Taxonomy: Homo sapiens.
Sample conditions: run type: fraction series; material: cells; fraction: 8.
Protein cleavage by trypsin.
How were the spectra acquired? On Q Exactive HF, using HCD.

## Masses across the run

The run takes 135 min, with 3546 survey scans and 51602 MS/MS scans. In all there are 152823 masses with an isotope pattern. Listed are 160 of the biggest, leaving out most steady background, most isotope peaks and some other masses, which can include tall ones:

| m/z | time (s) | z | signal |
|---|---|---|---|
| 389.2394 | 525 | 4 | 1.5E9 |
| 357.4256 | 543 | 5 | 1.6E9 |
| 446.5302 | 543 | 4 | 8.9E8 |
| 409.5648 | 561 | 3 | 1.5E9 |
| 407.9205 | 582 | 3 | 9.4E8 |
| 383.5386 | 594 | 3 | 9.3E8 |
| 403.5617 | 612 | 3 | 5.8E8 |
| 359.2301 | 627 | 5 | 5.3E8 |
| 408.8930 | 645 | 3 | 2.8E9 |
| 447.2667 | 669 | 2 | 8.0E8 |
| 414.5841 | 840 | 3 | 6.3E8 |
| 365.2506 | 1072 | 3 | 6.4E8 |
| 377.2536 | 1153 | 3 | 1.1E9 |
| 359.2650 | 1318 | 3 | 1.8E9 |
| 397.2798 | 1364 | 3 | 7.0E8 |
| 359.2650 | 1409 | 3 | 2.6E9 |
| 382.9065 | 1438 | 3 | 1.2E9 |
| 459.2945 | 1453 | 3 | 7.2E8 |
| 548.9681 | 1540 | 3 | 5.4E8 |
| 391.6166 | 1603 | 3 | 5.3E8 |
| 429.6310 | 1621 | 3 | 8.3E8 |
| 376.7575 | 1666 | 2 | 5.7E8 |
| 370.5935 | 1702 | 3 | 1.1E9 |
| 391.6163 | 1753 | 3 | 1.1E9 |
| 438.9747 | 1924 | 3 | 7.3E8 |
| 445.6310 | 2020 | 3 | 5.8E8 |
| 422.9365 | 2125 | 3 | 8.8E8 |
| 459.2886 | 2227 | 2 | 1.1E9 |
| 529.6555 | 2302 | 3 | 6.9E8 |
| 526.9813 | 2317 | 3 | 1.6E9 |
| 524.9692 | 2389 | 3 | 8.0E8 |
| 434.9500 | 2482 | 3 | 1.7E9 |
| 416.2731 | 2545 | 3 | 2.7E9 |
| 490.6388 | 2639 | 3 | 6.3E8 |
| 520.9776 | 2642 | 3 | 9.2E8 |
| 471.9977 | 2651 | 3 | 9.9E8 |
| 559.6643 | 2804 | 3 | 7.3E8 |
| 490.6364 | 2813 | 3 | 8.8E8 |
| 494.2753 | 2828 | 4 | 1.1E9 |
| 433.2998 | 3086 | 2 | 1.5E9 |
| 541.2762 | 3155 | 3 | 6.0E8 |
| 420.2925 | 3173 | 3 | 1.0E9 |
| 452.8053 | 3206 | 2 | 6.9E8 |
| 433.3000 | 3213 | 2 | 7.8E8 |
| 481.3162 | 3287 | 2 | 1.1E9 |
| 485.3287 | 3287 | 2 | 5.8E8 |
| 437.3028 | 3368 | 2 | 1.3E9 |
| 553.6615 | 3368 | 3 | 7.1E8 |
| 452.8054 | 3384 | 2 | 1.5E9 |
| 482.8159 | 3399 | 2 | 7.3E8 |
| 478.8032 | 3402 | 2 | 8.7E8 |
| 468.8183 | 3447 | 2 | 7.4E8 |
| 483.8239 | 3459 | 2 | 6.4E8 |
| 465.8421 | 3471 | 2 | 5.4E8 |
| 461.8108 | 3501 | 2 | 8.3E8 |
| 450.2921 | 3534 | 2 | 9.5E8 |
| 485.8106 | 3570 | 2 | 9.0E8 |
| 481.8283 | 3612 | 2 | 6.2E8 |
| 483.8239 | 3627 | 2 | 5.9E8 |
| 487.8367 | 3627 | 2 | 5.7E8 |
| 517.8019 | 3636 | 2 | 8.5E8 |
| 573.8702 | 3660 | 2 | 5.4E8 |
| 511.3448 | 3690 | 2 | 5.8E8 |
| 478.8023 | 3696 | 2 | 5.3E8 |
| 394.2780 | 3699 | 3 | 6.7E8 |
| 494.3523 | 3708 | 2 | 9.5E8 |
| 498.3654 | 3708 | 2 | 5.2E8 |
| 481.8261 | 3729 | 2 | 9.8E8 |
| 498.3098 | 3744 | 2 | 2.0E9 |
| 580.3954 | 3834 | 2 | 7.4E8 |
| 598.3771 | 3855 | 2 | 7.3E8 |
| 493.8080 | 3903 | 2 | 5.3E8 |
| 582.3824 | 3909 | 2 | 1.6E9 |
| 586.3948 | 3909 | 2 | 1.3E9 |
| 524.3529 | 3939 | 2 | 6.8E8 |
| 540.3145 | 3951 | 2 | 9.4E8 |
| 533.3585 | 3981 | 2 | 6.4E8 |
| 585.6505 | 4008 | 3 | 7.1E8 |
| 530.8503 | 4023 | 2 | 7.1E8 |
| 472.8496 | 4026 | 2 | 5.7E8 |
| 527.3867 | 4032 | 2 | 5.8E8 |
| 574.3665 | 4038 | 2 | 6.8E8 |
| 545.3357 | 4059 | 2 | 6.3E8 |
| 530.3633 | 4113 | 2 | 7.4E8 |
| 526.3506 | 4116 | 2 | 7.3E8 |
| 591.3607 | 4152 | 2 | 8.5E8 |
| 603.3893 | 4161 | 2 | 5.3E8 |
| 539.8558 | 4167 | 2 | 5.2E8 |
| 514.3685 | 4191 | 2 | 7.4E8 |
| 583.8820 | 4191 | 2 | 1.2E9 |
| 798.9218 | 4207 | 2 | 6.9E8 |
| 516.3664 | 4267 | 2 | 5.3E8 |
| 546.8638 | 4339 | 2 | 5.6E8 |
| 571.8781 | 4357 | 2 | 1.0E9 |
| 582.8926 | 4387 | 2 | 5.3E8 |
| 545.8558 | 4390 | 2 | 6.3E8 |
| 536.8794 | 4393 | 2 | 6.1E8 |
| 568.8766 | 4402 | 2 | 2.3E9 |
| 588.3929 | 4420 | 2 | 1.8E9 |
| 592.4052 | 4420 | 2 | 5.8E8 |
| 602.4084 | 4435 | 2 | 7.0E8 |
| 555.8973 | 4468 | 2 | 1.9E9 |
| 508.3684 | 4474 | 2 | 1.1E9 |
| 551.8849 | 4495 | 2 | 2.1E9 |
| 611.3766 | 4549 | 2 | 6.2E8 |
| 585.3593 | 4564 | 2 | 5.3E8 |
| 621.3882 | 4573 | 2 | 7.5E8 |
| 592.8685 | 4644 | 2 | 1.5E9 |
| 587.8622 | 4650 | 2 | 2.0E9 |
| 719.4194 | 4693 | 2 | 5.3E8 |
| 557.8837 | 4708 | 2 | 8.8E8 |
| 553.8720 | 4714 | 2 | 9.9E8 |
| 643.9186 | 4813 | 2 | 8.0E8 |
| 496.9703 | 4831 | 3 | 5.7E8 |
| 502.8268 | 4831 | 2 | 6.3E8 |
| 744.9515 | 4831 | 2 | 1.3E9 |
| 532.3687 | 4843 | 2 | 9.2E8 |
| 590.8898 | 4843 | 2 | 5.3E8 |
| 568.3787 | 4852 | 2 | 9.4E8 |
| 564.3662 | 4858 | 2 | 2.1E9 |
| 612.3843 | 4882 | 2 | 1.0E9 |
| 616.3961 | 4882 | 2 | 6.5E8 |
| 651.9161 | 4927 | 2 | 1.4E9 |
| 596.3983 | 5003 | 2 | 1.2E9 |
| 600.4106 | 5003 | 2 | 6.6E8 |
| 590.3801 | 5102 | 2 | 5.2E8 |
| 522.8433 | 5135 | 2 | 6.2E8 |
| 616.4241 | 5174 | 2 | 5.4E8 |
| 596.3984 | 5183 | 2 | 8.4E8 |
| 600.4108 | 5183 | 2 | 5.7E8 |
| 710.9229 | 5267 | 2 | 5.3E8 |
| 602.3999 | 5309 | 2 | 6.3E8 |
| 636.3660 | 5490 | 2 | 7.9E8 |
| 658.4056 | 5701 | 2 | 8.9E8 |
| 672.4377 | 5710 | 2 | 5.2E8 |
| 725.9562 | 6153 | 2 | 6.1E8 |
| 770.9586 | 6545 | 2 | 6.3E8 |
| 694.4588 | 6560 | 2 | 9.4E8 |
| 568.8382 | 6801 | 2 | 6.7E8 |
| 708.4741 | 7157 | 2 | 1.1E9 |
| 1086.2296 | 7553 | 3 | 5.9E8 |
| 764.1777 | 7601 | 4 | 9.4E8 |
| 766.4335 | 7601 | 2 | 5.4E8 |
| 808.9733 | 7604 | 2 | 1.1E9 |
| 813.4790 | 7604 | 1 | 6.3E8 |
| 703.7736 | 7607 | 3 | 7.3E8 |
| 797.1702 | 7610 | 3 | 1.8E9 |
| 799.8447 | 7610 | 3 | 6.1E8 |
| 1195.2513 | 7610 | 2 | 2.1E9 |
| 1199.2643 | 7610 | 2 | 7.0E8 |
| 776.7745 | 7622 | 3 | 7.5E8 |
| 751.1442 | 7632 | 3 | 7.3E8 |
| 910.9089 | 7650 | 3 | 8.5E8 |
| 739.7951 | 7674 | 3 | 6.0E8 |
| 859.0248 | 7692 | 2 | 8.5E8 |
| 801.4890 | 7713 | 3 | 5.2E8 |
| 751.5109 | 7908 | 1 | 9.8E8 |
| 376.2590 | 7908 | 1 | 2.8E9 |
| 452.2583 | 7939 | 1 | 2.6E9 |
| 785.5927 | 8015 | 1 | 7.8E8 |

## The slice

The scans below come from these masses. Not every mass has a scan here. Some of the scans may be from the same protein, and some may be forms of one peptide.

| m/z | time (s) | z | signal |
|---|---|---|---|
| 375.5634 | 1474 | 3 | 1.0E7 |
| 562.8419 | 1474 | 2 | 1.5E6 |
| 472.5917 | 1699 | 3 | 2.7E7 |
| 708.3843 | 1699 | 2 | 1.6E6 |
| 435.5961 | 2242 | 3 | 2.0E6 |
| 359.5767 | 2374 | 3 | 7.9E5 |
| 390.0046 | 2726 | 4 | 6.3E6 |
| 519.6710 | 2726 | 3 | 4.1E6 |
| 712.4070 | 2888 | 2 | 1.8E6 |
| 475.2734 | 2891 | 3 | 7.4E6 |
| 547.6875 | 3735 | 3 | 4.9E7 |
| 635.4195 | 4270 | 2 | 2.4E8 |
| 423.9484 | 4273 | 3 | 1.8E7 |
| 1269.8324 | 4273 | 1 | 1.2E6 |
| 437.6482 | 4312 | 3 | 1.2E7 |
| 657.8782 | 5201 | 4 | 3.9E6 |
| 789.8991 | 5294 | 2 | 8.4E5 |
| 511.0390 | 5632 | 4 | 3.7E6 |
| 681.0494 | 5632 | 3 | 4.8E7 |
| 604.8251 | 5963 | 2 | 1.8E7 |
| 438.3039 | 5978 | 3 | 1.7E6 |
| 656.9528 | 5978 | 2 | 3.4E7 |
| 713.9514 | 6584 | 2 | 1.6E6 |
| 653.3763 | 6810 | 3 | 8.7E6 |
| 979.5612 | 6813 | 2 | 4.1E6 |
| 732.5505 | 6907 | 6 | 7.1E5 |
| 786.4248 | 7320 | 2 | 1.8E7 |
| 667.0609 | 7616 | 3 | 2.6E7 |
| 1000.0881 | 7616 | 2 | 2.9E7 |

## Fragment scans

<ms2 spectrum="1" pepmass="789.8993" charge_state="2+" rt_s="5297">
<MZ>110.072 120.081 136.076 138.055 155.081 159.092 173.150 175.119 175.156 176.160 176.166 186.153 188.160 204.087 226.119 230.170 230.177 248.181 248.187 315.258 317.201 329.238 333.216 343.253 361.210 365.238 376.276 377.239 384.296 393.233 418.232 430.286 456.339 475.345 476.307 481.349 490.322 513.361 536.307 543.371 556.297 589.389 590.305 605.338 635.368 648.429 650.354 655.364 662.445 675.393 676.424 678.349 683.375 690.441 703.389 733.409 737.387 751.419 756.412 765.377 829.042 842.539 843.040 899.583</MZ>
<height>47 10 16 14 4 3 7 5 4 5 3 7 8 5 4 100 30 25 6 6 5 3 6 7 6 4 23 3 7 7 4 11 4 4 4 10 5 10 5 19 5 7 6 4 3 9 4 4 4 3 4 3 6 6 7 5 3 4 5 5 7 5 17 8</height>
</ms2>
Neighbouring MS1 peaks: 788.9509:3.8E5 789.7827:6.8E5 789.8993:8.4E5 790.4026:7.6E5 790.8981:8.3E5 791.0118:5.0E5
Identified fragments: 376.28 [y(1) +K[TMT6plex]] | 536.31 [y(2) +C[Carbamidomethyl]] | 683.38 [y(3) +F] | 361.21 [b(1) +[TMT6plex]-M] | 418.23 [b(2) +G] | 678.35 [b(4) +PY] | 765.38 [b(5) +S] | 333.22 [a(1)] | 650.35 [a(4)] | 737.39 [a(5)] | 120.08 [imm(F)] | 136.08 [imm(Y)] | 230.17 [tag ion]
Likeliest peptide: [TMT6plex]-MGPYSMFC[Carbamidomethyl]K[TMT6plex]
Chance of being right: 0.90
Also possible: none close
From: Glutamine-dependent NAD(+) synthetase (NADSYN1, Q6IA69)

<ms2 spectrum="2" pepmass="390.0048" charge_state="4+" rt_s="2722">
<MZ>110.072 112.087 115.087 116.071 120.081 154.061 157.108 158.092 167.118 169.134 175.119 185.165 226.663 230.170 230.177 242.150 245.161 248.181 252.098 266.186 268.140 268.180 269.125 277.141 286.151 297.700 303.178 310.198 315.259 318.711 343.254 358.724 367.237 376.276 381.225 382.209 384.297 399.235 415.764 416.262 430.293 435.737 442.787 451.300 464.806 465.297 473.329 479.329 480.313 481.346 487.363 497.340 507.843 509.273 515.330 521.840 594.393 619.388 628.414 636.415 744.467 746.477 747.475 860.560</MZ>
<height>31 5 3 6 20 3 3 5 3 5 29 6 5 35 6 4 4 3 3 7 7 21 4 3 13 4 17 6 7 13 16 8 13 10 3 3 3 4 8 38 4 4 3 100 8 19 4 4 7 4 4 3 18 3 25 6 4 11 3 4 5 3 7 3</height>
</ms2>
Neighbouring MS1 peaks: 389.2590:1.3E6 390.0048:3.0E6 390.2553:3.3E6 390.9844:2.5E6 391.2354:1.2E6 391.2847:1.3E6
Identified fragments: 175.12 [y(1) +R] | 303.18 [y(2) +Q] | 416.26 [y(3) +L] | 515.33 [y(4) +V] | 628.41 [y(5) +I] | 343.25 [b(1) +[TMT6plex]-L] | 480.31 [b(2) +H] | 636.42 [b(3) +R] | 318.71 [b(3)++] | 367.24 [b(4)++ +P] | 245.16 [b(4)+++] | 415.76 [b(5)++ +P] | 465.30 [b(6)++ +V] | 521.84 [b(7)++ +I] | 157.11 [y(1)-H2O] | 158.09 [y(1)-NH3] | 286.15 [y(2)-NH3] | 399.24 [y(3)-NH3] | 619.39 [b(3)-NH3] | 310.20 [b(3)-NH3++] | 358.72 [b(4)-NH3++] | 315.26 [a(1)] | 242.15 [internal-LQ] | 110.07 [imm(H)] | 112.09 [imm(R-NH3)] | 230.17 [tag ion]
Likeliest peptide: [TMT6plex]-LHRPPVIVLQR
Chance of being right: 0.99
Also possible: none close
From: Serine protease HTRA1 (HTRA1, Q92743)

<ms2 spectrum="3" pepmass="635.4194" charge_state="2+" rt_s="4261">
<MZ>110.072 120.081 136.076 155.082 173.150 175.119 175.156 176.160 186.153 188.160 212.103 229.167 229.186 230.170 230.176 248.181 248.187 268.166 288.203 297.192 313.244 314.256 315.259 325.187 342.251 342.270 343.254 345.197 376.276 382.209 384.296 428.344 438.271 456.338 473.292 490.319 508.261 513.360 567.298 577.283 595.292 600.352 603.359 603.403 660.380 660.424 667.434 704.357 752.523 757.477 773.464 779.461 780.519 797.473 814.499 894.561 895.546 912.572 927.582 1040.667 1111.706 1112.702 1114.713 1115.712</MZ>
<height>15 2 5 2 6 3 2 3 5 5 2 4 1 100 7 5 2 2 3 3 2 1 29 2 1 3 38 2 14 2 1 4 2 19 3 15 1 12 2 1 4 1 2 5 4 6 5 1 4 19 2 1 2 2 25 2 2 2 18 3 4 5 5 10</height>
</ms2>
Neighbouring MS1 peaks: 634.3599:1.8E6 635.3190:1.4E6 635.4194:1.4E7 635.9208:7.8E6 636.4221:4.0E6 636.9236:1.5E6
Identified fragments: 376.28 [y(1) +K[TMT6plex]] | 490.32 [y(2) +N] | 603.40 [y(3) +L] | 660.42 [y(4) +G] | 757.48 [y(5) +P] | 814.50 [y(6) +G] | 927.58 [y(7) +L] | 343.25 [b(1) +[TMT6plex]-I] | 456.34 [b(2) +L] | 513.36 [b(3) +G] | 667.43 [b(5) +PG] | 780.52 [b(6) +L] | 894.56 [b(7) +N] | 473.29 [y(2)-NH3] | 797.47 [y(6)-NH3] | 315.26 [a(1)] | 428.34 [a(2)] | 752.52 [a(6)] | 155.08 [internal-GP] | 212.10 [internal-GPG] | 268.17 [internal-LGP] | 325.19 [internal-LGPG] | 382.21 [internal-PGLN] | 230.17 [tag ion]
Likeliest peptide: [TMT6plex]-ILGPGLNK[TMT6plex]
Chance of being right: 0.99
Also possible: none close
From: Large ribosomal subunit protein uL1 (RPL10A, P62906)

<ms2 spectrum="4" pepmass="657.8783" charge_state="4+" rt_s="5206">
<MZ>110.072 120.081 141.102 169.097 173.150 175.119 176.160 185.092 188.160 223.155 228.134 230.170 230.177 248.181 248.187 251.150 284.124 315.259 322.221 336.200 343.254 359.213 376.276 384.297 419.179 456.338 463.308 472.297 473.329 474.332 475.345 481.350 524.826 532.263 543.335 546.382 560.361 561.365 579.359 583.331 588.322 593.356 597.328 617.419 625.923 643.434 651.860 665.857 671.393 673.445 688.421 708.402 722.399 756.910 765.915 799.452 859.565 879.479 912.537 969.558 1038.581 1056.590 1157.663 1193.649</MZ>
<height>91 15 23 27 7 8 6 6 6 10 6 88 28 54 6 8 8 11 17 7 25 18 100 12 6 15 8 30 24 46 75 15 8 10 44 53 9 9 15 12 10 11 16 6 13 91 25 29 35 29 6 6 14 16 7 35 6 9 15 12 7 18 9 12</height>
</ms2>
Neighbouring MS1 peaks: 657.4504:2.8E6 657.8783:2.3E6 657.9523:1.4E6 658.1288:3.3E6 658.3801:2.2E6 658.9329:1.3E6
Identified fragments: 376.28 [y(1) +K[TMT6plex]] | 475.35 [y(2) +V] | 546.38 [y(3) +A] | 643.43 [y(4) +P] | 322.22 [y(4)++] | 593.36 [y(9)++] | 359.21 [b(1) +[TMT6plex]-E] | 472.30 [b(2) +L] | 543.34 [b(3) +A] | 671.39 [b(4) +Q] | 799.45 [b(5) +Q] | 912.54 [b(6) +I] | 969.56 [b(7) +G] | 1056.59 [b(8) +S] | 1193.65 [b(9) +H] | 597.33 [b(9)++] | 665.86 [b(10)++ +H] | 722.40 [b(11)++ +I] | 765.92 [b(12)++ +S] | 879.48 [b(14)++ +LN] | 1038.58 [b(8)-H2O] | 588.32 [b(9)-H2O++] | 756.91 [b(12)-H2O++] | 141.10 [internal-PA-CO] | 169.10 [internal-PA] | 223.16 [internal-HI-CO] | 228.13 [internal-LN] | 251.15 [internal-HI] | 284.12 [internal-DPA] | 419.18 [internal-GSHH] | 110.07 [imm(H)] | 230.17 [tag ion]
Likeliest peptide: [TMT6plex]-ELAQQIGSHHISLNIDPAVK[TMT6plex]
Chance of being right: 0.99
Also possible: none close
From: Glutamine-dependent NAD(+) synthetase (NADSYN1, Q6IA69)

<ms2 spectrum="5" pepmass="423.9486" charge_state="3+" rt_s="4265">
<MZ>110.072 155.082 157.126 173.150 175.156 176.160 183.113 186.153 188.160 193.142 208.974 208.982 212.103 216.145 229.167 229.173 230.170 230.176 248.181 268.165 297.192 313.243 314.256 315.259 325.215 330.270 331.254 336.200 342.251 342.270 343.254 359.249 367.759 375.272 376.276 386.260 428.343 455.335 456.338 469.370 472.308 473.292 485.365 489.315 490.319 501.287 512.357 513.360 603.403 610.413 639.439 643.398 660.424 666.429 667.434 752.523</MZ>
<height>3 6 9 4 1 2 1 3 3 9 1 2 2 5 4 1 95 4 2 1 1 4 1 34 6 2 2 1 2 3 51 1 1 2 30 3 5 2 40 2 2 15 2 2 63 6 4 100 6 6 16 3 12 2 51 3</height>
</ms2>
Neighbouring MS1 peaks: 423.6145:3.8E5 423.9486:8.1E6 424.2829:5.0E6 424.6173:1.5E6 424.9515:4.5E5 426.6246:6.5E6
The same neutral mass as scan 3, in a different charge state and at about the same time. Recurring here: scan 3's b(1), b(2), b(3), b(5), y(1), y(2), y(3) and y(4).
Identified fragments: 376.28 [y(1) +K[TMT6plex]] | 490.32 [y(2) +N] | 603.40 [y(3) +L] | 660.42 [y(4) +G] | 343.25 [b(1) +[TMT6plex]-I] | 456.34 [b(2) +L] | 513.36 [b(3) +G] | 610.41 [b(4) +P] | 667.43 [b(5) +G] | 359.25 [y(1)-NH3] | 472.31 [y(2)-H2O] | 473.29 [y(2)-NH3] | 643.40 [y(4)-NH3] | 315.26 [a(1)] | 428.34 [a(2)] | 485.37 [a(3)] | 639.44 [a(5)] | 155.08 [internal-GP] | 212.10 [internal-GPG] | 268.17 [internal-LGP] | 230.17 [tag ion]
Likeliest peptide: [TMT6plex]-ILGPGLNK[TMT6plex]
Chance of being right: 0.99
Also possible: none close
From: Large ribosomal subunit protein uL1 (RPL10A, P62906)

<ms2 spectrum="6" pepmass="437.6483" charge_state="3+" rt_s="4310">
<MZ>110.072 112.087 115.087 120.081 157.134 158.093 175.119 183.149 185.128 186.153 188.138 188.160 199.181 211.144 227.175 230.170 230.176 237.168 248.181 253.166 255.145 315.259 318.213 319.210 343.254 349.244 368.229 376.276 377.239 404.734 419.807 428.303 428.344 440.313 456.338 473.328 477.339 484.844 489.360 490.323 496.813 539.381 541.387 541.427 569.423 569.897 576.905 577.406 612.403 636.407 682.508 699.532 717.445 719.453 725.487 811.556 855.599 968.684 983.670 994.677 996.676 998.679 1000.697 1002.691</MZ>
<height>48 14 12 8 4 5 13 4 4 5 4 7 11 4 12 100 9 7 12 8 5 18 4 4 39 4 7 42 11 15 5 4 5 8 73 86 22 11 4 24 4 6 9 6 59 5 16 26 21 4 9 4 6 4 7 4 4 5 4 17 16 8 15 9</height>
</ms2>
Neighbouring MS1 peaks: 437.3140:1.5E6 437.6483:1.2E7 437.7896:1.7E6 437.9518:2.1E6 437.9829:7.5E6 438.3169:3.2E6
Identified fragments: 376.28 [y(1) +K[TMT6plex]] | 473.33 [y(2) +P] | 237.17 [y(2)++] | 855.60 [y(5) +LIR] | 428.30 [y(5)++] | 968.68 [y(6) +L] | 484.84 [y(6)++] | 343.25 [b(1) +[TMT6plex]-I] | 456.34 [b(2) +L] | 569.42 [b(3) +L] | 682.51 [b(4) +I] | 419.81 [b(5)++ +R] | 612.40 [y(3)-NH3] | 725.49 [y(4)-NH3] | 315.26 [a(1)] | 428.34 [a(2)] | 541.43 [a(3)] | 199.18 [internal-LL-CO] | 227.18 [internal-LL] | 112.09 [imm(R-NH3)] | 230.17 [tag ion]
Likeliest peptide: [TMT6plex]-ILLIRPK[TMT6plex]
Chance of being right: 0.99
Also possible: none close
From: Glutamine-dependent NAD(+) synthetase (NADSYN1, Q6IA69)

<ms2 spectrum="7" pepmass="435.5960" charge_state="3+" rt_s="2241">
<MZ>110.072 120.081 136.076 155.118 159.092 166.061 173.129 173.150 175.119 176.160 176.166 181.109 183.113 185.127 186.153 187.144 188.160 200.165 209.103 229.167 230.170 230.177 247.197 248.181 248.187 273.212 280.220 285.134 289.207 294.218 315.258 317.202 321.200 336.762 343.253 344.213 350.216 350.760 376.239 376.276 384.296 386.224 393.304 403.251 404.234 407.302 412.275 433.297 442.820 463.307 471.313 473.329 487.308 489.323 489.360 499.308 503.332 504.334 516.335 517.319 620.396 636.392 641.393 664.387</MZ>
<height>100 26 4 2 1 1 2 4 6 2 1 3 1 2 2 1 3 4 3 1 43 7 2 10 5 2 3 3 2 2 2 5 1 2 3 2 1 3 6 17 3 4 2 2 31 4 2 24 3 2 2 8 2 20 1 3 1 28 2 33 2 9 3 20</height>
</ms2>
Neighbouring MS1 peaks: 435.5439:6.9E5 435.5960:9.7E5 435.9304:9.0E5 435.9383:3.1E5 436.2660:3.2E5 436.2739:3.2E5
Identified fragments: 376.28 [y(1) +K[TMT6plex]] | 433.30 [y(2) +G] | 504.33 [y(3) +A] | 641.39 [y(4) +H] | 321.20 [y(4)++] | 317.20 [b(1) +[TMT6plex]-S] | 404.23 [b(2) +S] | 517.32 [b(3) +I] | 664.39 [b(4) +F] | 487.31 [y(3)-NH3] | 386.22 [b(2)-H2O] | 499.31 [b(3)-H2O] | 289.21 [a(1)] | 376.24 [a(2)] | 489.32 [a(3)] | 636.39 [a(4)] | 181.11 [internal-HA-CO] | 209.10 [internal-HA] | 285.13 [internal-FH] | 110.07 [imm(H)] | 120.08 [imm(F)] | 230.17 [tag ion]
Likeliest peptide: [TMT6plex]-SSIFHAGK[TMT6plex]
Chance of being right: 0.99
Also possible: none close
From: Vasculin (GPBP1, Q86WP2)

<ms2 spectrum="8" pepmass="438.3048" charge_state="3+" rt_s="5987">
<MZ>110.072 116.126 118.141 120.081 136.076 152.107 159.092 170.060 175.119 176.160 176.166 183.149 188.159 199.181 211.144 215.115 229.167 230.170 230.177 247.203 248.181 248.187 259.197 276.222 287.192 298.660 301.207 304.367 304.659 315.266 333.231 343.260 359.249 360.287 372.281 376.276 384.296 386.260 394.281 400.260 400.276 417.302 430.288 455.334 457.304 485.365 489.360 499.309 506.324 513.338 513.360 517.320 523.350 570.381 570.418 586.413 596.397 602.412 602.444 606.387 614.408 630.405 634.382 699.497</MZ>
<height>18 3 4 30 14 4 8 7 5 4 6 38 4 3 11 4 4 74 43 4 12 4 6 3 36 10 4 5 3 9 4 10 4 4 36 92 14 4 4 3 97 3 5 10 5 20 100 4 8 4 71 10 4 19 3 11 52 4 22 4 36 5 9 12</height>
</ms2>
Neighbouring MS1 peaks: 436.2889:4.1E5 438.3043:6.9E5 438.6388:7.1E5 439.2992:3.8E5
Identified fragments: 376.28 [y(1) +K[TMT6plex]] | 489.36 [y(2) +I] | 602.44 [y(3) +I] | 699.50 [y(4) +P] | 287.19 [b(1) +[TMT6plex]-G] | 400.28 [b(2) +L] | 513.36 [b(3) +L] | 614.41 [b(4) +T] | 359.25 [y(1)-NH3] | 596.40 [b(4)-H2O] | 259.20 [a(1)] | 372.28 [a(2)] | 485.37 [a(3)] | 586.41 [a(4)] | 183.15 [internal-PI-CO] | 211.14 [internal-PI] | 230.17 [tag ion]
Likeliest peptide: [TMT6plex]-GLLTPIIK[TMT6plex]
Chance of being right: 0.99
Also possible: none close
From: Pyruvate dehydrogenase protein X component, mitochondrial (PDHX, O00330)

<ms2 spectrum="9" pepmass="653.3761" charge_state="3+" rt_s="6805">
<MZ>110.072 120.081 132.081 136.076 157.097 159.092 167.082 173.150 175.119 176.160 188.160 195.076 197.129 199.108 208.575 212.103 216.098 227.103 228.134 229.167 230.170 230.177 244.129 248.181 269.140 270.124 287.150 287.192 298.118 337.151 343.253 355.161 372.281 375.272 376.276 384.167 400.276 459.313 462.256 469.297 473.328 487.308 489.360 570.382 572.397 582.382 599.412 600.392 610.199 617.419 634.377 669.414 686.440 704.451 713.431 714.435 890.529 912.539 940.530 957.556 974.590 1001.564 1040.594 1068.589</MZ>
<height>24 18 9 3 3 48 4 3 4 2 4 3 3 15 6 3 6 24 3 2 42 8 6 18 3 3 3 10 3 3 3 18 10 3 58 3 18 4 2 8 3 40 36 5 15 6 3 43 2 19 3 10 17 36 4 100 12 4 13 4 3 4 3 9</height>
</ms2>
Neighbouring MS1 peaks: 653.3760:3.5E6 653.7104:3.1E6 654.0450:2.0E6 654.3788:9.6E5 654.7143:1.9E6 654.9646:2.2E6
Identified fragments: 376.28 [y(1) +K[TMT6plex]] | 489.36 [y(2) +L] | 617.42 [y(3) +Q] | 704.45 [y(4) +S] | 890.53 [y(5) +W] | 287.19 [b(1) +[TMT6plex]-G] | 400.28 [b(2) +I] | 487.31 [b(3) +S] | 600.39 [b(4) +L] | 714.44 [b(5) +N] | 940.53 [b(7) +PE] | 1068.59 [b(8) +Q] | 599.41 [y(3)-H2O] | 686.44 [y(4)-H2O] | 1001.56 [y(6)-NH3] | 469.30 [b(3)-H2O] | 582.38 [b(4)-H2O] | 372.28 [a(2)] | 459.31 [a(3)] | 572.40 [a(4)] | 912.54 [a(7)] | 1040.59 [a(8)] | 199.11 [internal-PE-CO] | 212.10 [internal-NP] | 216.10 [internal-SQ] | 227.10 [internal-PE] | 228.13 [internal-LN] | 337.15 [internal-PEQ-H2O] | 355.16 [internal-PEQ] | 159.09 [imm(W)] | 230.17 [tag ion]
Likeliest peptide: [TMT6plex]-GISLNPEQWSQLK[TMT6plex]
Chance of being right: 0.99
Also possible: none close
From: Activated RNA polymerase II transcriptional coactivator p15 (SUB1, P53999)

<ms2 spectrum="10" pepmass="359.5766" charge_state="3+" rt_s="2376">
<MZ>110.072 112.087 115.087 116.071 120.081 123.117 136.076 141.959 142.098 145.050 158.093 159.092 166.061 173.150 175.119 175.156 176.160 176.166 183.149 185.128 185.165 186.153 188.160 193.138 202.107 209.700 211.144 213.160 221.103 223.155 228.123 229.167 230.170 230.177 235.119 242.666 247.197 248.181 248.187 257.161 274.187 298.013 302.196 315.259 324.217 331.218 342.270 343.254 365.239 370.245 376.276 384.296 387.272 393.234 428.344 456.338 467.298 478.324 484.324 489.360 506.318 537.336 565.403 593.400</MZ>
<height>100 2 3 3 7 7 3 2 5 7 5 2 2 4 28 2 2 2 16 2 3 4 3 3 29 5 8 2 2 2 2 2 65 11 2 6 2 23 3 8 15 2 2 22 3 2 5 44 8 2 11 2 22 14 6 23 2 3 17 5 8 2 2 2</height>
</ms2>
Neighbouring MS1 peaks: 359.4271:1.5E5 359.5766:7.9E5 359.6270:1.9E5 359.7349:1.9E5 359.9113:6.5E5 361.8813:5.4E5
Identified fragments: 175.12 [y(1) +R] | 274.19 [y(2) +V] | 387.27 [y(3) +I] | 484.32 [y(4) +P] | 242.67 [y(4)++] | 343.25 [b(1) +[TMT6plex]-I] | 456.34 [b(2) +I] | 593.40 [b(3) +H] | 158.09 [y(1)-NH3] | 257.16 [y(2)-NH3] | 370.25 [y(3)-NH3] | 467.30 [y(4)-NH3] | 315.26 [a(1)] | 428.34 [a(2)] | 565.40 [a(3)] | 183.15 [internal-PI-CO] | 185.17 [internal-IV-CO] | 211.14 [internal-PI] | 213.16 [internal-IV] | 235.12 [internal-HP] | 110.07 [imm(H)] | 112.09 [imm(R-NH3)] | 230.17 [tag ion]
Likeliest peptide: [TMT6plex]-IIHPIVR
Chance of being right: 0.98
Also possible: none close
From: Serine/threonine-protein kinase mTOR (MTOR, P42345)

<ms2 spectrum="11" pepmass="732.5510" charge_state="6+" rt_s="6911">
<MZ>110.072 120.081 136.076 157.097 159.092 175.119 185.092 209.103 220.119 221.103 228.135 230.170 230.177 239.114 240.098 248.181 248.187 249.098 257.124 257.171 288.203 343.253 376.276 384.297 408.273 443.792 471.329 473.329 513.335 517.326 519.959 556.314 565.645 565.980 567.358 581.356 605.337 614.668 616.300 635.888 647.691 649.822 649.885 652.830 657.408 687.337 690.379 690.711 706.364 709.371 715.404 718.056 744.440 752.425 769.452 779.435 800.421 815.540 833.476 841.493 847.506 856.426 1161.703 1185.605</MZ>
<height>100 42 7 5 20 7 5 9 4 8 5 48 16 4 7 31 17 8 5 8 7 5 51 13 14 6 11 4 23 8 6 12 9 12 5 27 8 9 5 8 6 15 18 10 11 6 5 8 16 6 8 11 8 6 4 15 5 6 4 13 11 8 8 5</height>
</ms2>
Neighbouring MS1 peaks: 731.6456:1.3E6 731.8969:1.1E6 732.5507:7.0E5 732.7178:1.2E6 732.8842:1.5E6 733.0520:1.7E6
Identified fragments: 376.28 [y(1) +K[TMT6plex]] | 513.34 [y(2) +H] | 257.17 [y(2)++] | 769.45 [y(4) +QQ] | 1185.61 [y(8)] | 815.54 [b(3) +[TMT6plex]-K[TMT6plex]ID] | 408.27 [b(3)++] | 443.79 [b(4)++ +A] | 517.33 [b(5)++ +F] | 1161.70 [b(6) +Q] | 581.36 [b(6)++] | 649.89 [b(7)++ +H] | 715.40 [b(8)++ +M] | 779.44 [b(9)++ +Q] | 519.96 [b(9)+++] | 565.65 [b(10)+++ +H] | 614.67 [b(11)+++ +F] | 647.69 [b(12)+++ +V] | 690.38 [b(13)+++ +Q] | 752.43 [y(4)-NH3] | 209.10 [internal-HA] | 228.14 [internal-VQ] | 257.12 [internal-QQ] | 110.07 [imm(H)] | 120.08 [imm(F)] | 230.17 [tag ion] | 565.98 [b(10)+++ M+1] | 690.71 [b(13)+++ M+1]
Likeliest peptide: [TMT6plex]-K[TMT6plex]IDAFQHMQHFVQTMQQQAQHAIATEDQQHK[TMT6plex]
Chance of being right: 0.99
Also possible: none close
From: Serine/threonine-protein kinase mTOR (MTOR, P42345)

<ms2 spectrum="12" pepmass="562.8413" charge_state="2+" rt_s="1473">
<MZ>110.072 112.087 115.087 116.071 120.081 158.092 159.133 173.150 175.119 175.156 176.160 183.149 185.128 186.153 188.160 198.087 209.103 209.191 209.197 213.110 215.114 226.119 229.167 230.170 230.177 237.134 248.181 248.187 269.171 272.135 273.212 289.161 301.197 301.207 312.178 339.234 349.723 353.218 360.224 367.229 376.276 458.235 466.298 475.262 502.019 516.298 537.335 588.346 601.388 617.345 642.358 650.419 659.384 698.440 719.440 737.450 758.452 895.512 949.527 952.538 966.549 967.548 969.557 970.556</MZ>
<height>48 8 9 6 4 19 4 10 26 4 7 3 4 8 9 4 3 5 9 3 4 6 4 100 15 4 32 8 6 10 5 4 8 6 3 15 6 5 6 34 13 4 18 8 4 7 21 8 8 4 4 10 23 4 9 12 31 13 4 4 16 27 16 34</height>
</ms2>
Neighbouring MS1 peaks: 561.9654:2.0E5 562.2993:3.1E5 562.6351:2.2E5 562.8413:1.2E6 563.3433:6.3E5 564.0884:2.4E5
Identified fragments: 175.12 [y(1) +R] | 289.16 [y(3) +GG] | 475.26 [y(5) +SV] | 588.35 [y(6) +L] | 659.38 [y(7) +A] | 758.45 [y(8) +V] | 367.23 [b(1) +[TMT6plex]-H] | 466.30 [b(2) +V] | 537.34 [b(3) +A] | 650.42 [b(4) +L] | 737.45 [b(5) +S] | 158.09 [y(1)-NH3] | 215.11 [y(2)-NH3] | 272.14 [y(3)-NH3] | 458.24 [y(5)-NH3] | 642.36 [y(7)-NH3] | 719.44 [b(5)-H2O] | 360.22 [b(5)-H2O++] | 339.23 [a(1)] | 185.13 [internal-AL] | 110.07 [imm(H)] | 112.09 [imm(R-NH3)] | 230.17 [tag ion]
Likeliest peptide: [TMT6plex]-HVALSVGGR
Chance of being right: 0.99
Also possible: none close
From: NudC domain-containing protein 2 (NUDCD2, Q8WVJ2)

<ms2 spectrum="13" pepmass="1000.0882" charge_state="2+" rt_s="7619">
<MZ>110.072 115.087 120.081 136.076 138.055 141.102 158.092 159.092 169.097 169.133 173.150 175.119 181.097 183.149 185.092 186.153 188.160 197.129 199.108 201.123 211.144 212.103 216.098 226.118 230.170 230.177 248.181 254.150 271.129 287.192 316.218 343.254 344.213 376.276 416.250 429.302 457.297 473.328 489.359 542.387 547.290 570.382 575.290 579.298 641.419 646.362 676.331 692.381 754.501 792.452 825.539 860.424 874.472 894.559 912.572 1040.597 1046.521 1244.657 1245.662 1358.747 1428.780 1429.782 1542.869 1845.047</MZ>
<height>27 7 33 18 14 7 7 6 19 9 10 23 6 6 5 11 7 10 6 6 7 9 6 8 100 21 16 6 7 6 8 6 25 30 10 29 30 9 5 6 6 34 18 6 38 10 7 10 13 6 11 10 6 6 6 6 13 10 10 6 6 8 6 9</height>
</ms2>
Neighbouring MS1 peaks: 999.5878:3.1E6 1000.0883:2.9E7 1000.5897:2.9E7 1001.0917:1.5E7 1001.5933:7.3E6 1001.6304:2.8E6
Identified fragments: 175.12 [y(1) +R] | 575.29 [y(6)] | 860.42 [y(9) +GVE] | 1244.66 [y(13)] | 1428.78 [y(15) +AI] | 287.19 [b(1) +[TMT6plex]-G] | 344.21 [b(2) +G] | 457.30 [b(3) +I] | 570.38 [b(4) +L] | 641.42 [b(5) +A] | 754.50 [b(6) +I] | 825.54 [b(7) +A] | 912.57 [b(8) +S] | 158.09 [y(1)-NH3] | 894.56 [b(8)-H2O] | 316.22 [a(2)] | 429.30 [a(3)] | 542.39 [a(4)] | 230.17 [tag ion] | 1245.66 [y(13) M+1] | 1429.78 [y(15) M+1]
Likeliest peptide: [TMT6plex]-GGILAIASLIGVEGGNATR at M+1
Chance of being right: 0.99
Also possible: none close
From: Serine/threonine-protein kinase mTOR (MTOR, P42345)

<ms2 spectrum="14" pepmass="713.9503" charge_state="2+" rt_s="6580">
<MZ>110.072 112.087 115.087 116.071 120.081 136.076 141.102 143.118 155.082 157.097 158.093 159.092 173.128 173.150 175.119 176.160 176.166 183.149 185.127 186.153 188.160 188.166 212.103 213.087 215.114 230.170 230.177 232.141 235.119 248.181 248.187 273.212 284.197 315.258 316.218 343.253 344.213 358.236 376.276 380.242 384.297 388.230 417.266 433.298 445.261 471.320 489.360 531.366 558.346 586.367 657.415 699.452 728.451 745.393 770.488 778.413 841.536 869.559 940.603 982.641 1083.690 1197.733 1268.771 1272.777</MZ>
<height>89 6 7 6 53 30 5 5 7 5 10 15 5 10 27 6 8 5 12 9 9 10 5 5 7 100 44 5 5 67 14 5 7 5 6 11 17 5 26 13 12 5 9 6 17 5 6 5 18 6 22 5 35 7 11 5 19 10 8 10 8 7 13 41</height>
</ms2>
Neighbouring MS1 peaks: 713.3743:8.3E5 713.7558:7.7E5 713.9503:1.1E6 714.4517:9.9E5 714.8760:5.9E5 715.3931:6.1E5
Identified fragments: 175.12 [y(1) +R] | 232.14 [y(2) +G] | 388.23 [y(4) +GV] | 586.37 [y(6) +VV] | 699.45 [y(7) +I] | 770.49 [y(8) +A] | 869.56 [y(9) +V] | 982.64 [y(10) +L] | 1083.69 [y(11) +T] | 344.21 [b(1) +[TMT6plex]-N] | 445.26 [b(2) +T] | 558.35 [b(3) +L] | 657.42 [b(4) +V] | 728.45 [b(5) +A] | 841.54 [b(6) +I] | 940.60 [b(7) +V] | 158.09 [y(1)-NH3] | 215.11 [y(2)-NH3] | 316.22 [a(1)] | 417.27 [a(2)] | 284.20 [internal-LVA] | 112.09 [imm(R-NH3)] | 230.17 [tag ion]
Likeliest peptide: [TMT6plex]-NTLVAIVVGVGR
Chance of being right: 0.99
Also possible: none close
From: Peptidyl-prolyl cis-trans isomerase FKBP10 (FKBP10, Q96AY3)

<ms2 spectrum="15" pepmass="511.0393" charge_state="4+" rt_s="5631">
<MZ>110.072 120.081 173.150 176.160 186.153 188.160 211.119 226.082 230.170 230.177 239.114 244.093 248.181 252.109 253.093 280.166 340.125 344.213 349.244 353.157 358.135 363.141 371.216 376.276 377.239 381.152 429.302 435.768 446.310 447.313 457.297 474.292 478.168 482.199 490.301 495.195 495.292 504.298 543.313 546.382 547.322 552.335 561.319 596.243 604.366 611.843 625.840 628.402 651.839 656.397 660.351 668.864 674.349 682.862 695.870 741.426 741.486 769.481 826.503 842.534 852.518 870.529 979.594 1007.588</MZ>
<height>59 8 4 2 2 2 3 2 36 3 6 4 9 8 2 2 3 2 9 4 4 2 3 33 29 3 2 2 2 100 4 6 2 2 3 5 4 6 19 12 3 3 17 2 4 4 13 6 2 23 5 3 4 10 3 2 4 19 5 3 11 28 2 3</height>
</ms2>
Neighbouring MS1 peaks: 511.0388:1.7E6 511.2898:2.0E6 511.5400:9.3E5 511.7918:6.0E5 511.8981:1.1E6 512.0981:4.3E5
Identified fragments: 376.28 [y(1) +K[TMT6plex]] | 447.31 [y(2) +A] | 546.38 [y(3) +V] | 377.24 [b(1) +[TMT6plex]-F] | 474.29 [b(2) +P] | 543.31 [b(3) +S[Dehydrated]] | 656.40 [b(4) +L] | 769.48 [b(5) +L] | 870.53 [b(6) +T] | 1007.59 [b(7) +H] | 504.30 [b(7)++] | 561.32 [b(8)++ +N] | 625.84 [b(9)++ +E] | 682.86 [b(10)++ +N] | 429.30 [y(2)-H2O] | 852.52 [b(6)-H2O] | 495.29 [b(7)-H2O++] | 674.35 [b(10)-NH3++] | 349.24 [a(1)] | 628.40 [a(4)] | 741.49 [a(5)] | 842.53 [a(6)] | 979.59 [a(7)] | 211.12 [internal-TH-CO] | 226.08 [internal-NE-H2O] | 239.11 [internal-TH] | 244.09 [internal-NE] | 252.11 [internal-HN] | 280.17 [internal-PS[Dehydrated]L] | 340.13 [internal-NEN-H2O] | 353.16 [internal-THN] | 358.14 [internal-NEN] | 363.14 [internal-HNE-H2O] | 381.15 [internal-HNE] | 482.20 [internal-THNE] | 495.20 [internal-HNEN] | 110.07 [imm(H)] | 120.08 [imm(F)] | 230.17 [tag ion]
Likeliest peptide: [TMT6plex]-FPS[Dehydrated]LLTHNENMVAK[TMT6plex]
Chance of being right: 0.90
Also possible: none close
From: Large ribosomal subunit protein uL1 (RPL10A, P62906)

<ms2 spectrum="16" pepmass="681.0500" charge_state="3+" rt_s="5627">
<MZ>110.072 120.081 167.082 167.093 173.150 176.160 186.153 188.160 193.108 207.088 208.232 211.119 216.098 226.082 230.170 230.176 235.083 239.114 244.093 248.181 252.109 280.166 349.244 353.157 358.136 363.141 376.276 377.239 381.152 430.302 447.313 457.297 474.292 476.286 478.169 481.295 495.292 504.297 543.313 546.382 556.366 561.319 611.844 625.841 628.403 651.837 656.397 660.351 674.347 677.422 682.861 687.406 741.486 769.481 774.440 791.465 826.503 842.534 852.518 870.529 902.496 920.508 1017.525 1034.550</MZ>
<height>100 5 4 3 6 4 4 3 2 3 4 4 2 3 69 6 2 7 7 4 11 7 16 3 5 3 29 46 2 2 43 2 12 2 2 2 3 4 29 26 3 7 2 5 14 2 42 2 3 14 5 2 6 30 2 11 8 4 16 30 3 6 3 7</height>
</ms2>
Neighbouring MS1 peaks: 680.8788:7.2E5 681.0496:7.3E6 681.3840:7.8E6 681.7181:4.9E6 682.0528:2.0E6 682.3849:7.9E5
Same neutral mass as scan 15, in a different charge state and at about the same time. Recurring here: that scan's b(6), b(7)++, b(8)++, b(9)++, b(10)++, y(1), y(2) and y(3).
Identified fragments: 376.28 [y(1) +K[TMT6plex]] | 447.31 [y(2) +A] | 546.38 [y(3) +V] | 677.42 [y(4) +M] | 791.47 [y(5) +N] | 920.51 [y(6) +E] | 1034.55 [y(7) +N] | 377.24 [b(1) +[TMT6plex]-F] | 474.29 [b(2) +P] | 543.31 [b(3) +S[Dehydrated]] | 656.40 [b(4) +L] | 769.48 [b(5) +L] | 870.53 [b(6) +T] | 504.30 [b(7)++ +H] | 561.32 [b(8)++ +N] | 625.84 [b(9)++ +E] | 682.86 [b(10)++ +N] | 774.44 [y(5)-NH3] | 902.50 [y(6)-H2O] | 1017.53 [y(7)-NH3] | 852.52 [b(6)-H2O] | 495.29 [b(7)-H2O++] | 674.35 [b(10)-NH3++] | 349.24 [a(1)] | 628.40 [a(4)] | 741.49 [a(5)] | 842.53 [a(6)] | 167.08 [internal-PS[Dehydrated]] | 211.12 [internal-TH-CO] | 216.10 [internal-NE-CO] | 226.08 [internal-NE-H2O] | 239.11 [internal-TH] | 244.09 [internal-NE] | 252.11 [internal-HN] | 280.17 [internal-PS[Dehydrated]L] | 353.16 [internal-THN] | 358.14 [internal-NEN] | 363.14 [internal-HNE-H2O] | 381.15 [internal-HNE] | 110.07 [imm(H)] | 120.08 [imm(F)] | 230.17 [tag ion]
Likeliest peptide: [TMT6plex]-FPS[Dehydrated]LLTHNENMVAK[TMT6plex]
Chance of being right: 0.90
Also possible: none close
From: Large ribosomal subunit protein uL1 (RPL10A, P62906)

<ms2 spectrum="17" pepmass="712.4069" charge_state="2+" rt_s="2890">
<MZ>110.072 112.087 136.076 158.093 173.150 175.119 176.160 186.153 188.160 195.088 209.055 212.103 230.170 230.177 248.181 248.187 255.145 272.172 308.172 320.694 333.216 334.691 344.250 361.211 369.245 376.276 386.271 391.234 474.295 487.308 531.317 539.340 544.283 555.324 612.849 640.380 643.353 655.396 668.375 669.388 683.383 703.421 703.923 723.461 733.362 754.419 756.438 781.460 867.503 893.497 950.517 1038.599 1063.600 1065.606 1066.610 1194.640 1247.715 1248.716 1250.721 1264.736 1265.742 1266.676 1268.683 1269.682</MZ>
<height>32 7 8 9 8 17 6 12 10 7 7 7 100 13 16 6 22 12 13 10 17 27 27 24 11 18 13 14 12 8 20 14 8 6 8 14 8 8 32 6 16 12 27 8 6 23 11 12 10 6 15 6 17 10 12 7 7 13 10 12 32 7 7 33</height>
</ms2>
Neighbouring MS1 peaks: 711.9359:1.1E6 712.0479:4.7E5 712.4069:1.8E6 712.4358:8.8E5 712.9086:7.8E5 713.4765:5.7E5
Identified fragments: 175.12 [y(1) +R] | 272.17 [y(2) +P] | 544.28 [y(5) +SNA] | 643.35 [y(6) +V] | 756.44 [y(7) +L] | 893.50 [y(8) +H] | 950.52 [y(9) +G] | 1063.60 [y(10) +L] | 361.21 [b(1) +[TMT6plex]-M] | 474.30 [b(2) +L] | 531.32 [b(3) +G] | 668.38 [b(4) +H] | 781.46 [b(5) +L] | 391.23 [b(5)++] | 158.09 [y(1)-NH3] | 255.15 [y(2)-NH3] | 333.22 [a(1)] | 640.38 [a(4)] | 308.17 [internal-LGH] | 110.07 [imm(H)] | 112.09 [imm(R-NH3)] | 230.17 [tag ion]
Likeliest peptide: [TMT6plex]-MLGHLVSNAPR
Chance of being right: 0.99
Also possible: none close
From: Serine/threonine-protein kinase mTOR (MTOR, P42345)

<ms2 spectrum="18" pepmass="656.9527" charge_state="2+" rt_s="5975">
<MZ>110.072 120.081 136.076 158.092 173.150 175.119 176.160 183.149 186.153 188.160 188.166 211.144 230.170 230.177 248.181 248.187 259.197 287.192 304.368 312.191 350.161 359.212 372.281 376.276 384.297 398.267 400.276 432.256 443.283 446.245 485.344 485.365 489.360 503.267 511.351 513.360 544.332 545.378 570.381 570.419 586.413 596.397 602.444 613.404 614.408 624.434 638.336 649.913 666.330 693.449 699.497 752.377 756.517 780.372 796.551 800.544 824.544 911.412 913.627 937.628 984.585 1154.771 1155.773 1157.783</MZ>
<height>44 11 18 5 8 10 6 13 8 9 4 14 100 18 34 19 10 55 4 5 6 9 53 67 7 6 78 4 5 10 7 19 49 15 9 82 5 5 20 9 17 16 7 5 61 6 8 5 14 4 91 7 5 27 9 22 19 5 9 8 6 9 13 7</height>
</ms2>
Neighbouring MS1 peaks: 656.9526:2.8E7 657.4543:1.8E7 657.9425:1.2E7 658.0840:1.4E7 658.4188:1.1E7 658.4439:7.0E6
The same neutral mass as scan 8, at another charge and at about the same time. Shared peaks include scan 8's b(1), b(2), b(3), b(4), y(1), y(2), y(3) and y(4).
Identified fragments: 376.28 [y(1) +K[TMT6plex]] | 489.36 [y(2) +I] | 602.44 [y(3) +I] | 699.50 [y(4) +P] | 800.54 [y(5) +T] | 913.63 [y(6) +L] | 287.19 [b(1) +[TMT6plex]-G] | 400.28 [b(2) +L] | 513.36 [b(3) +L] | 614.41 [b(4) +T] | 824.54 [b(6) +PI] | 937.63 [b(7) +I] | 596.40 [b(4)-H2O] | 693.45 [b(5)-H2O] | 259.20 [a(1)] | 372.28 [a(2)] | 485.37 [a(3)] | 586.41 [a(4)] | 796.55 [a(6)] | 183.15 [internal-PI-CO] | 211.14 [internal-PI] | 312.19 [internal-LTP] | 230.17 [tag ion]
Likeliest peptide: [TMT6plex]-GLLTPIIK[TMT6plex]
Chance of being right: 0.99
Also possible: none close
From: Pyruvate dehydrogenase protein X component, mitochondrial (PDHX, O00330)

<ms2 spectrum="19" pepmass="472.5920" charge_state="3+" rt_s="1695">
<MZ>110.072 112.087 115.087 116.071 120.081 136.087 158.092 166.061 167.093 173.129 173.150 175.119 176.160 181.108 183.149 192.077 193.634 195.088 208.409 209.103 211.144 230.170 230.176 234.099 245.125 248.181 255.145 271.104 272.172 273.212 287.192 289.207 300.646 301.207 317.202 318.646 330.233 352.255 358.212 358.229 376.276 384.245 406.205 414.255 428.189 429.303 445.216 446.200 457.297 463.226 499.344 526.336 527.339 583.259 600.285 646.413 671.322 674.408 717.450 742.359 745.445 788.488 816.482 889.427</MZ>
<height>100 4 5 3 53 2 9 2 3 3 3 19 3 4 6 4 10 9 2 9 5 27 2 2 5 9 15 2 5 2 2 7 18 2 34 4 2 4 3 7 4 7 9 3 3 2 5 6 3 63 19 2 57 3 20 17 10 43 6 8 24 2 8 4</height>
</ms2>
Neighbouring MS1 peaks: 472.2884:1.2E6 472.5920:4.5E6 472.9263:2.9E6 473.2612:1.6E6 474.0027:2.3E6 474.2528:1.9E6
Identified fragments: 175.12 [y(1) +R] | 406.21 [y(4) +GSS] | 463.23 [y(5) +G] | 600.29 [y(6) +H] | 300.65 [y(6)++] | 671.32 [y(7) +A] | 742.36 [y(8) +A] | 889.43 [y(9) +F] | 445.22 [y(9)++] | 317.20 [b(1) +[TMT6plex]-S] | 414.26 [b(2) +P] | 527.34 [b(3) +L] | 674.41 [b(4) +F] | 745.45 [b(5) +A] | 816.48 [b(6) +A] | 158.09 [y(1)-NH3] | 245.13 [y(2)-NH3] | 446.20 [y(5)-NH3] | 583.26 [y(6)-NH3] | 289.21 [a(1)] | 499.34 [a(3)] | 646.41 [a(4)] | 717.45 [a(5)] | 788.49 [a(6)] | 167.09 [internal-HG-CO] | 181.11 [internal-AH-CO] | 183.15 [internal-PL-CO] | 195.09 [internal-HG] | 209.10 [internal-AH] | 211.14 [internal-PL] | 358.21 [internal-PLF] | 110.07 [imm(H)] | 112.09 [imm(R-NH3)] | 120.08 [imm(F)] | 230.17 [tag ion]
Likeliest peptide: [TMT6plex]-SPLFAAHGGSSR
Chance of being right: 0.99
Also possible: none close
From: Glutamine-dependent NAD(+) synthetase (NADSYN1, Q6IA69)

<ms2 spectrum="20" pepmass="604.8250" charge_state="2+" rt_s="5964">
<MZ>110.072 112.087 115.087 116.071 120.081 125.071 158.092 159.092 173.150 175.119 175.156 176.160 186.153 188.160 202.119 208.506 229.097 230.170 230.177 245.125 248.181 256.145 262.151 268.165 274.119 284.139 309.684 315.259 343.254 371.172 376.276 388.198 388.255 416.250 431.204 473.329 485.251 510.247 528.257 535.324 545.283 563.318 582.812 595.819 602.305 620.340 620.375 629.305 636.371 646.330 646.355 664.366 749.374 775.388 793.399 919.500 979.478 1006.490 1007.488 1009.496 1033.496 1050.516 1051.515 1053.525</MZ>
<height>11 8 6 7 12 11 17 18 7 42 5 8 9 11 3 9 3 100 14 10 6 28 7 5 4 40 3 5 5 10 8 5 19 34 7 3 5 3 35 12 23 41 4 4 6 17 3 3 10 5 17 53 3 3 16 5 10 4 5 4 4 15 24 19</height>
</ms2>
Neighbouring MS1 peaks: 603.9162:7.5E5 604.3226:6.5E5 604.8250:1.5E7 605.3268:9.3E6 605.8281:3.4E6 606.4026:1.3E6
Identified fragments: 175.12 [y(1) +R] | 262.15 [y(2) +S] | 545.28 [y(4) +PW] | 646.33 [y(5) +T] | 793.40 [y(6) +F] | 416.25 [b(1) +[TMT6plex]-W] | 563.32 [b(2) +F] | 664.37 [b(3) +T] | 158.09 [y(1)-NH3] | 245.13 [y(2)-NH3] | 431.20 [y(3)-NH3] | 528.26 [y(4)-NH3] | 629.31 [y(5)-NH3] | 775.39 [y(6)-H2O] | 388.20 [y(6)-H2O++] | 646.36 [b(3)-H2O] | 388.26 [a(1)] | 535.32 [a(2)] | 636.37 [a(3)] | 595.82 [precursor-H2O++] | 256.15 [internal-PW-CO] | 274.12 [internal-WS] | 284.14 [internal-PW] | 371.17 [internal-PWS] | 112.09 [imm(R-NH3)] | 120.08 [imm(F)] | 159.09 [imm(W)] | 230.17 [tag ion]
Likeliest peptide: [TMT6plex]-WFTPWSR
Chance of being right: 0.98
Also possible: none close
From: Glutamine-dependent NAD(+) synthetase (NADSYN1, Q6IA69)

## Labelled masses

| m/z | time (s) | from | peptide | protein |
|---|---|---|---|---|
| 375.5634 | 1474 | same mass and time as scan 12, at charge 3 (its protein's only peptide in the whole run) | [TMT6plex]-HVALSVGGR | NUDCD2 (rests on one peptide) |
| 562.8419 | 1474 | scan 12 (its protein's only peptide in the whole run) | [TMT6plex]-HVALSVGGR | NUDCD2 (rests on one peptide) |
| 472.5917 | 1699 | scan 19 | [TMT6plex]-SPLFAAHGGSSR | NADSYN1 |
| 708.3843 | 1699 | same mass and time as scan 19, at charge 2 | [TMT6plex]-SPLFAAHGGSSR | NADSYN1 |
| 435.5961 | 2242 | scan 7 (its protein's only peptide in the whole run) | [TMT6plex]-SSIFHAGK[TMT6plex] | GPBP1 (rests on one peptide) |
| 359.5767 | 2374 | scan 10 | [TMT6plex]-IIHPIVR | MTOR |
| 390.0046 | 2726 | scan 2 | [TMT6plex]-LHRPPVIVLQR | HTRA1 |
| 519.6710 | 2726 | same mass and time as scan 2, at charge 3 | [TMT6plex]-LHRPPVIVLQR | HTRA1 |
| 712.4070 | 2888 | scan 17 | [TMT6plex]-MLGHLVSNAPR | MTOR |
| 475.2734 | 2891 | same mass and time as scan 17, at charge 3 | [TMT6plex]-MLGHLVSNAPR | MTOR |
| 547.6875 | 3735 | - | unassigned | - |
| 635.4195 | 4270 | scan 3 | [TMT6plex]-ILGPGLNK[TMT6plex] | RPL10A |
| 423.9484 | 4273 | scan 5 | [TMT6plex]-ILGPGLNK[TMT6plex] | RPL10A |
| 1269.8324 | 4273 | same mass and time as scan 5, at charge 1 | [TMT6plex]-ILGPGLNK[TMT6plex] | RPL10A |
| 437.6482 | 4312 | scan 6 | [TMT6plex]-ILLIRPK[TMT6plex] | NADSYN1 |
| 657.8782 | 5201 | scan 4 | [TMT6plex]-ELAQQIGSHHISLNIDPAVK[TMT6plex] | NADSYN1 |
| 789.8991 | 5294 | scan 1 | [TMT6plex]-MGPYSMFC[Carbamidomethyl]K[TMT6plex] | NADSYN1 |
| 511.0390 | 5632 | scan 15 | [TMT6plex]-FPS[Dehydrated]LLTHNENMVAK[TMT6plex] | RPL10A |
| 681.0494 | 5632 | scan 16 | [TMT6plex]-FPS[Dehydrated]LLTHNENMVAK[TMT6plex] | RPL10A |
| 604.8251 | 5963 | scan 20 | [TMT6plex]-WFTPWSR | NADSYN1 |
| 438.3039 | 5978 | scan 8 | [TMT6plex]-GLLTPIIK[TMT6plex] | PDHX |
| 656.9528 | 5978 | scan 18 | [TMT6plex]-GLLTPIIK[TMT6plex] | PDHX |
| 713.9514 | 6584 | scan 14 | [TMT6plex]-NTLVAIVVGVGR | FKBP10 |
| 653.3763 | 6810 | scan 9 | [TMT6plex]-GISLNPEQWSQLK[TMT6plex] | SUB1 |
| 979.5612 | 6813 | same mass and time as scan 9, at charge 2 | [TMT6plex]-GISLNPEQWSQLK[TMT6plex] | SUB1 |
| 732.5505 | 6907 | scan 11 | [TMT6plex]-K[TMT6plex]IDAFQHMQHFVQTMQQQAQHAIATEDQQHK[TMT6plex] | MTOR |
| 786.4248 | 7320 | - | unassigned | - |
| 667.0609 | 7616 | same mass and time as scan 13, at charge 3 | [TMT6plex]-GGILAIASLIGVEGGNATR at M+1 | MTOR |
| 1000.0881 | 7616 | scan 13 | [TMT6plex]-GGILAIASLIGVEGGNATR at M+1 | MTOR |

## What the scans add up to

- Scans 1, 4, 6, 19 and 20: 5 peptides of Glutamine-dependent NAD(+) synthetase (NADSYN1, Q6IA69). These scans cover residues 108-114, 128-134, 433-452, 465-476 and 610-618 of its 706 residues.
- Scans 3, 5, 15 and 16: 2 peptides of Large ribosomal subunit protein uL1 (RPL10A, P62906). These scans cover residues 123-130 and 134-147 of its 217 residues.
- Scans 10, 11, 13 and 17: 4 peptides of Serine/threonine-protein kinase mTOR (MTOR, P42345). These scans cover residues 85-103, 756-766, 1155-1161 and 1710-1740 of its 2549 residues.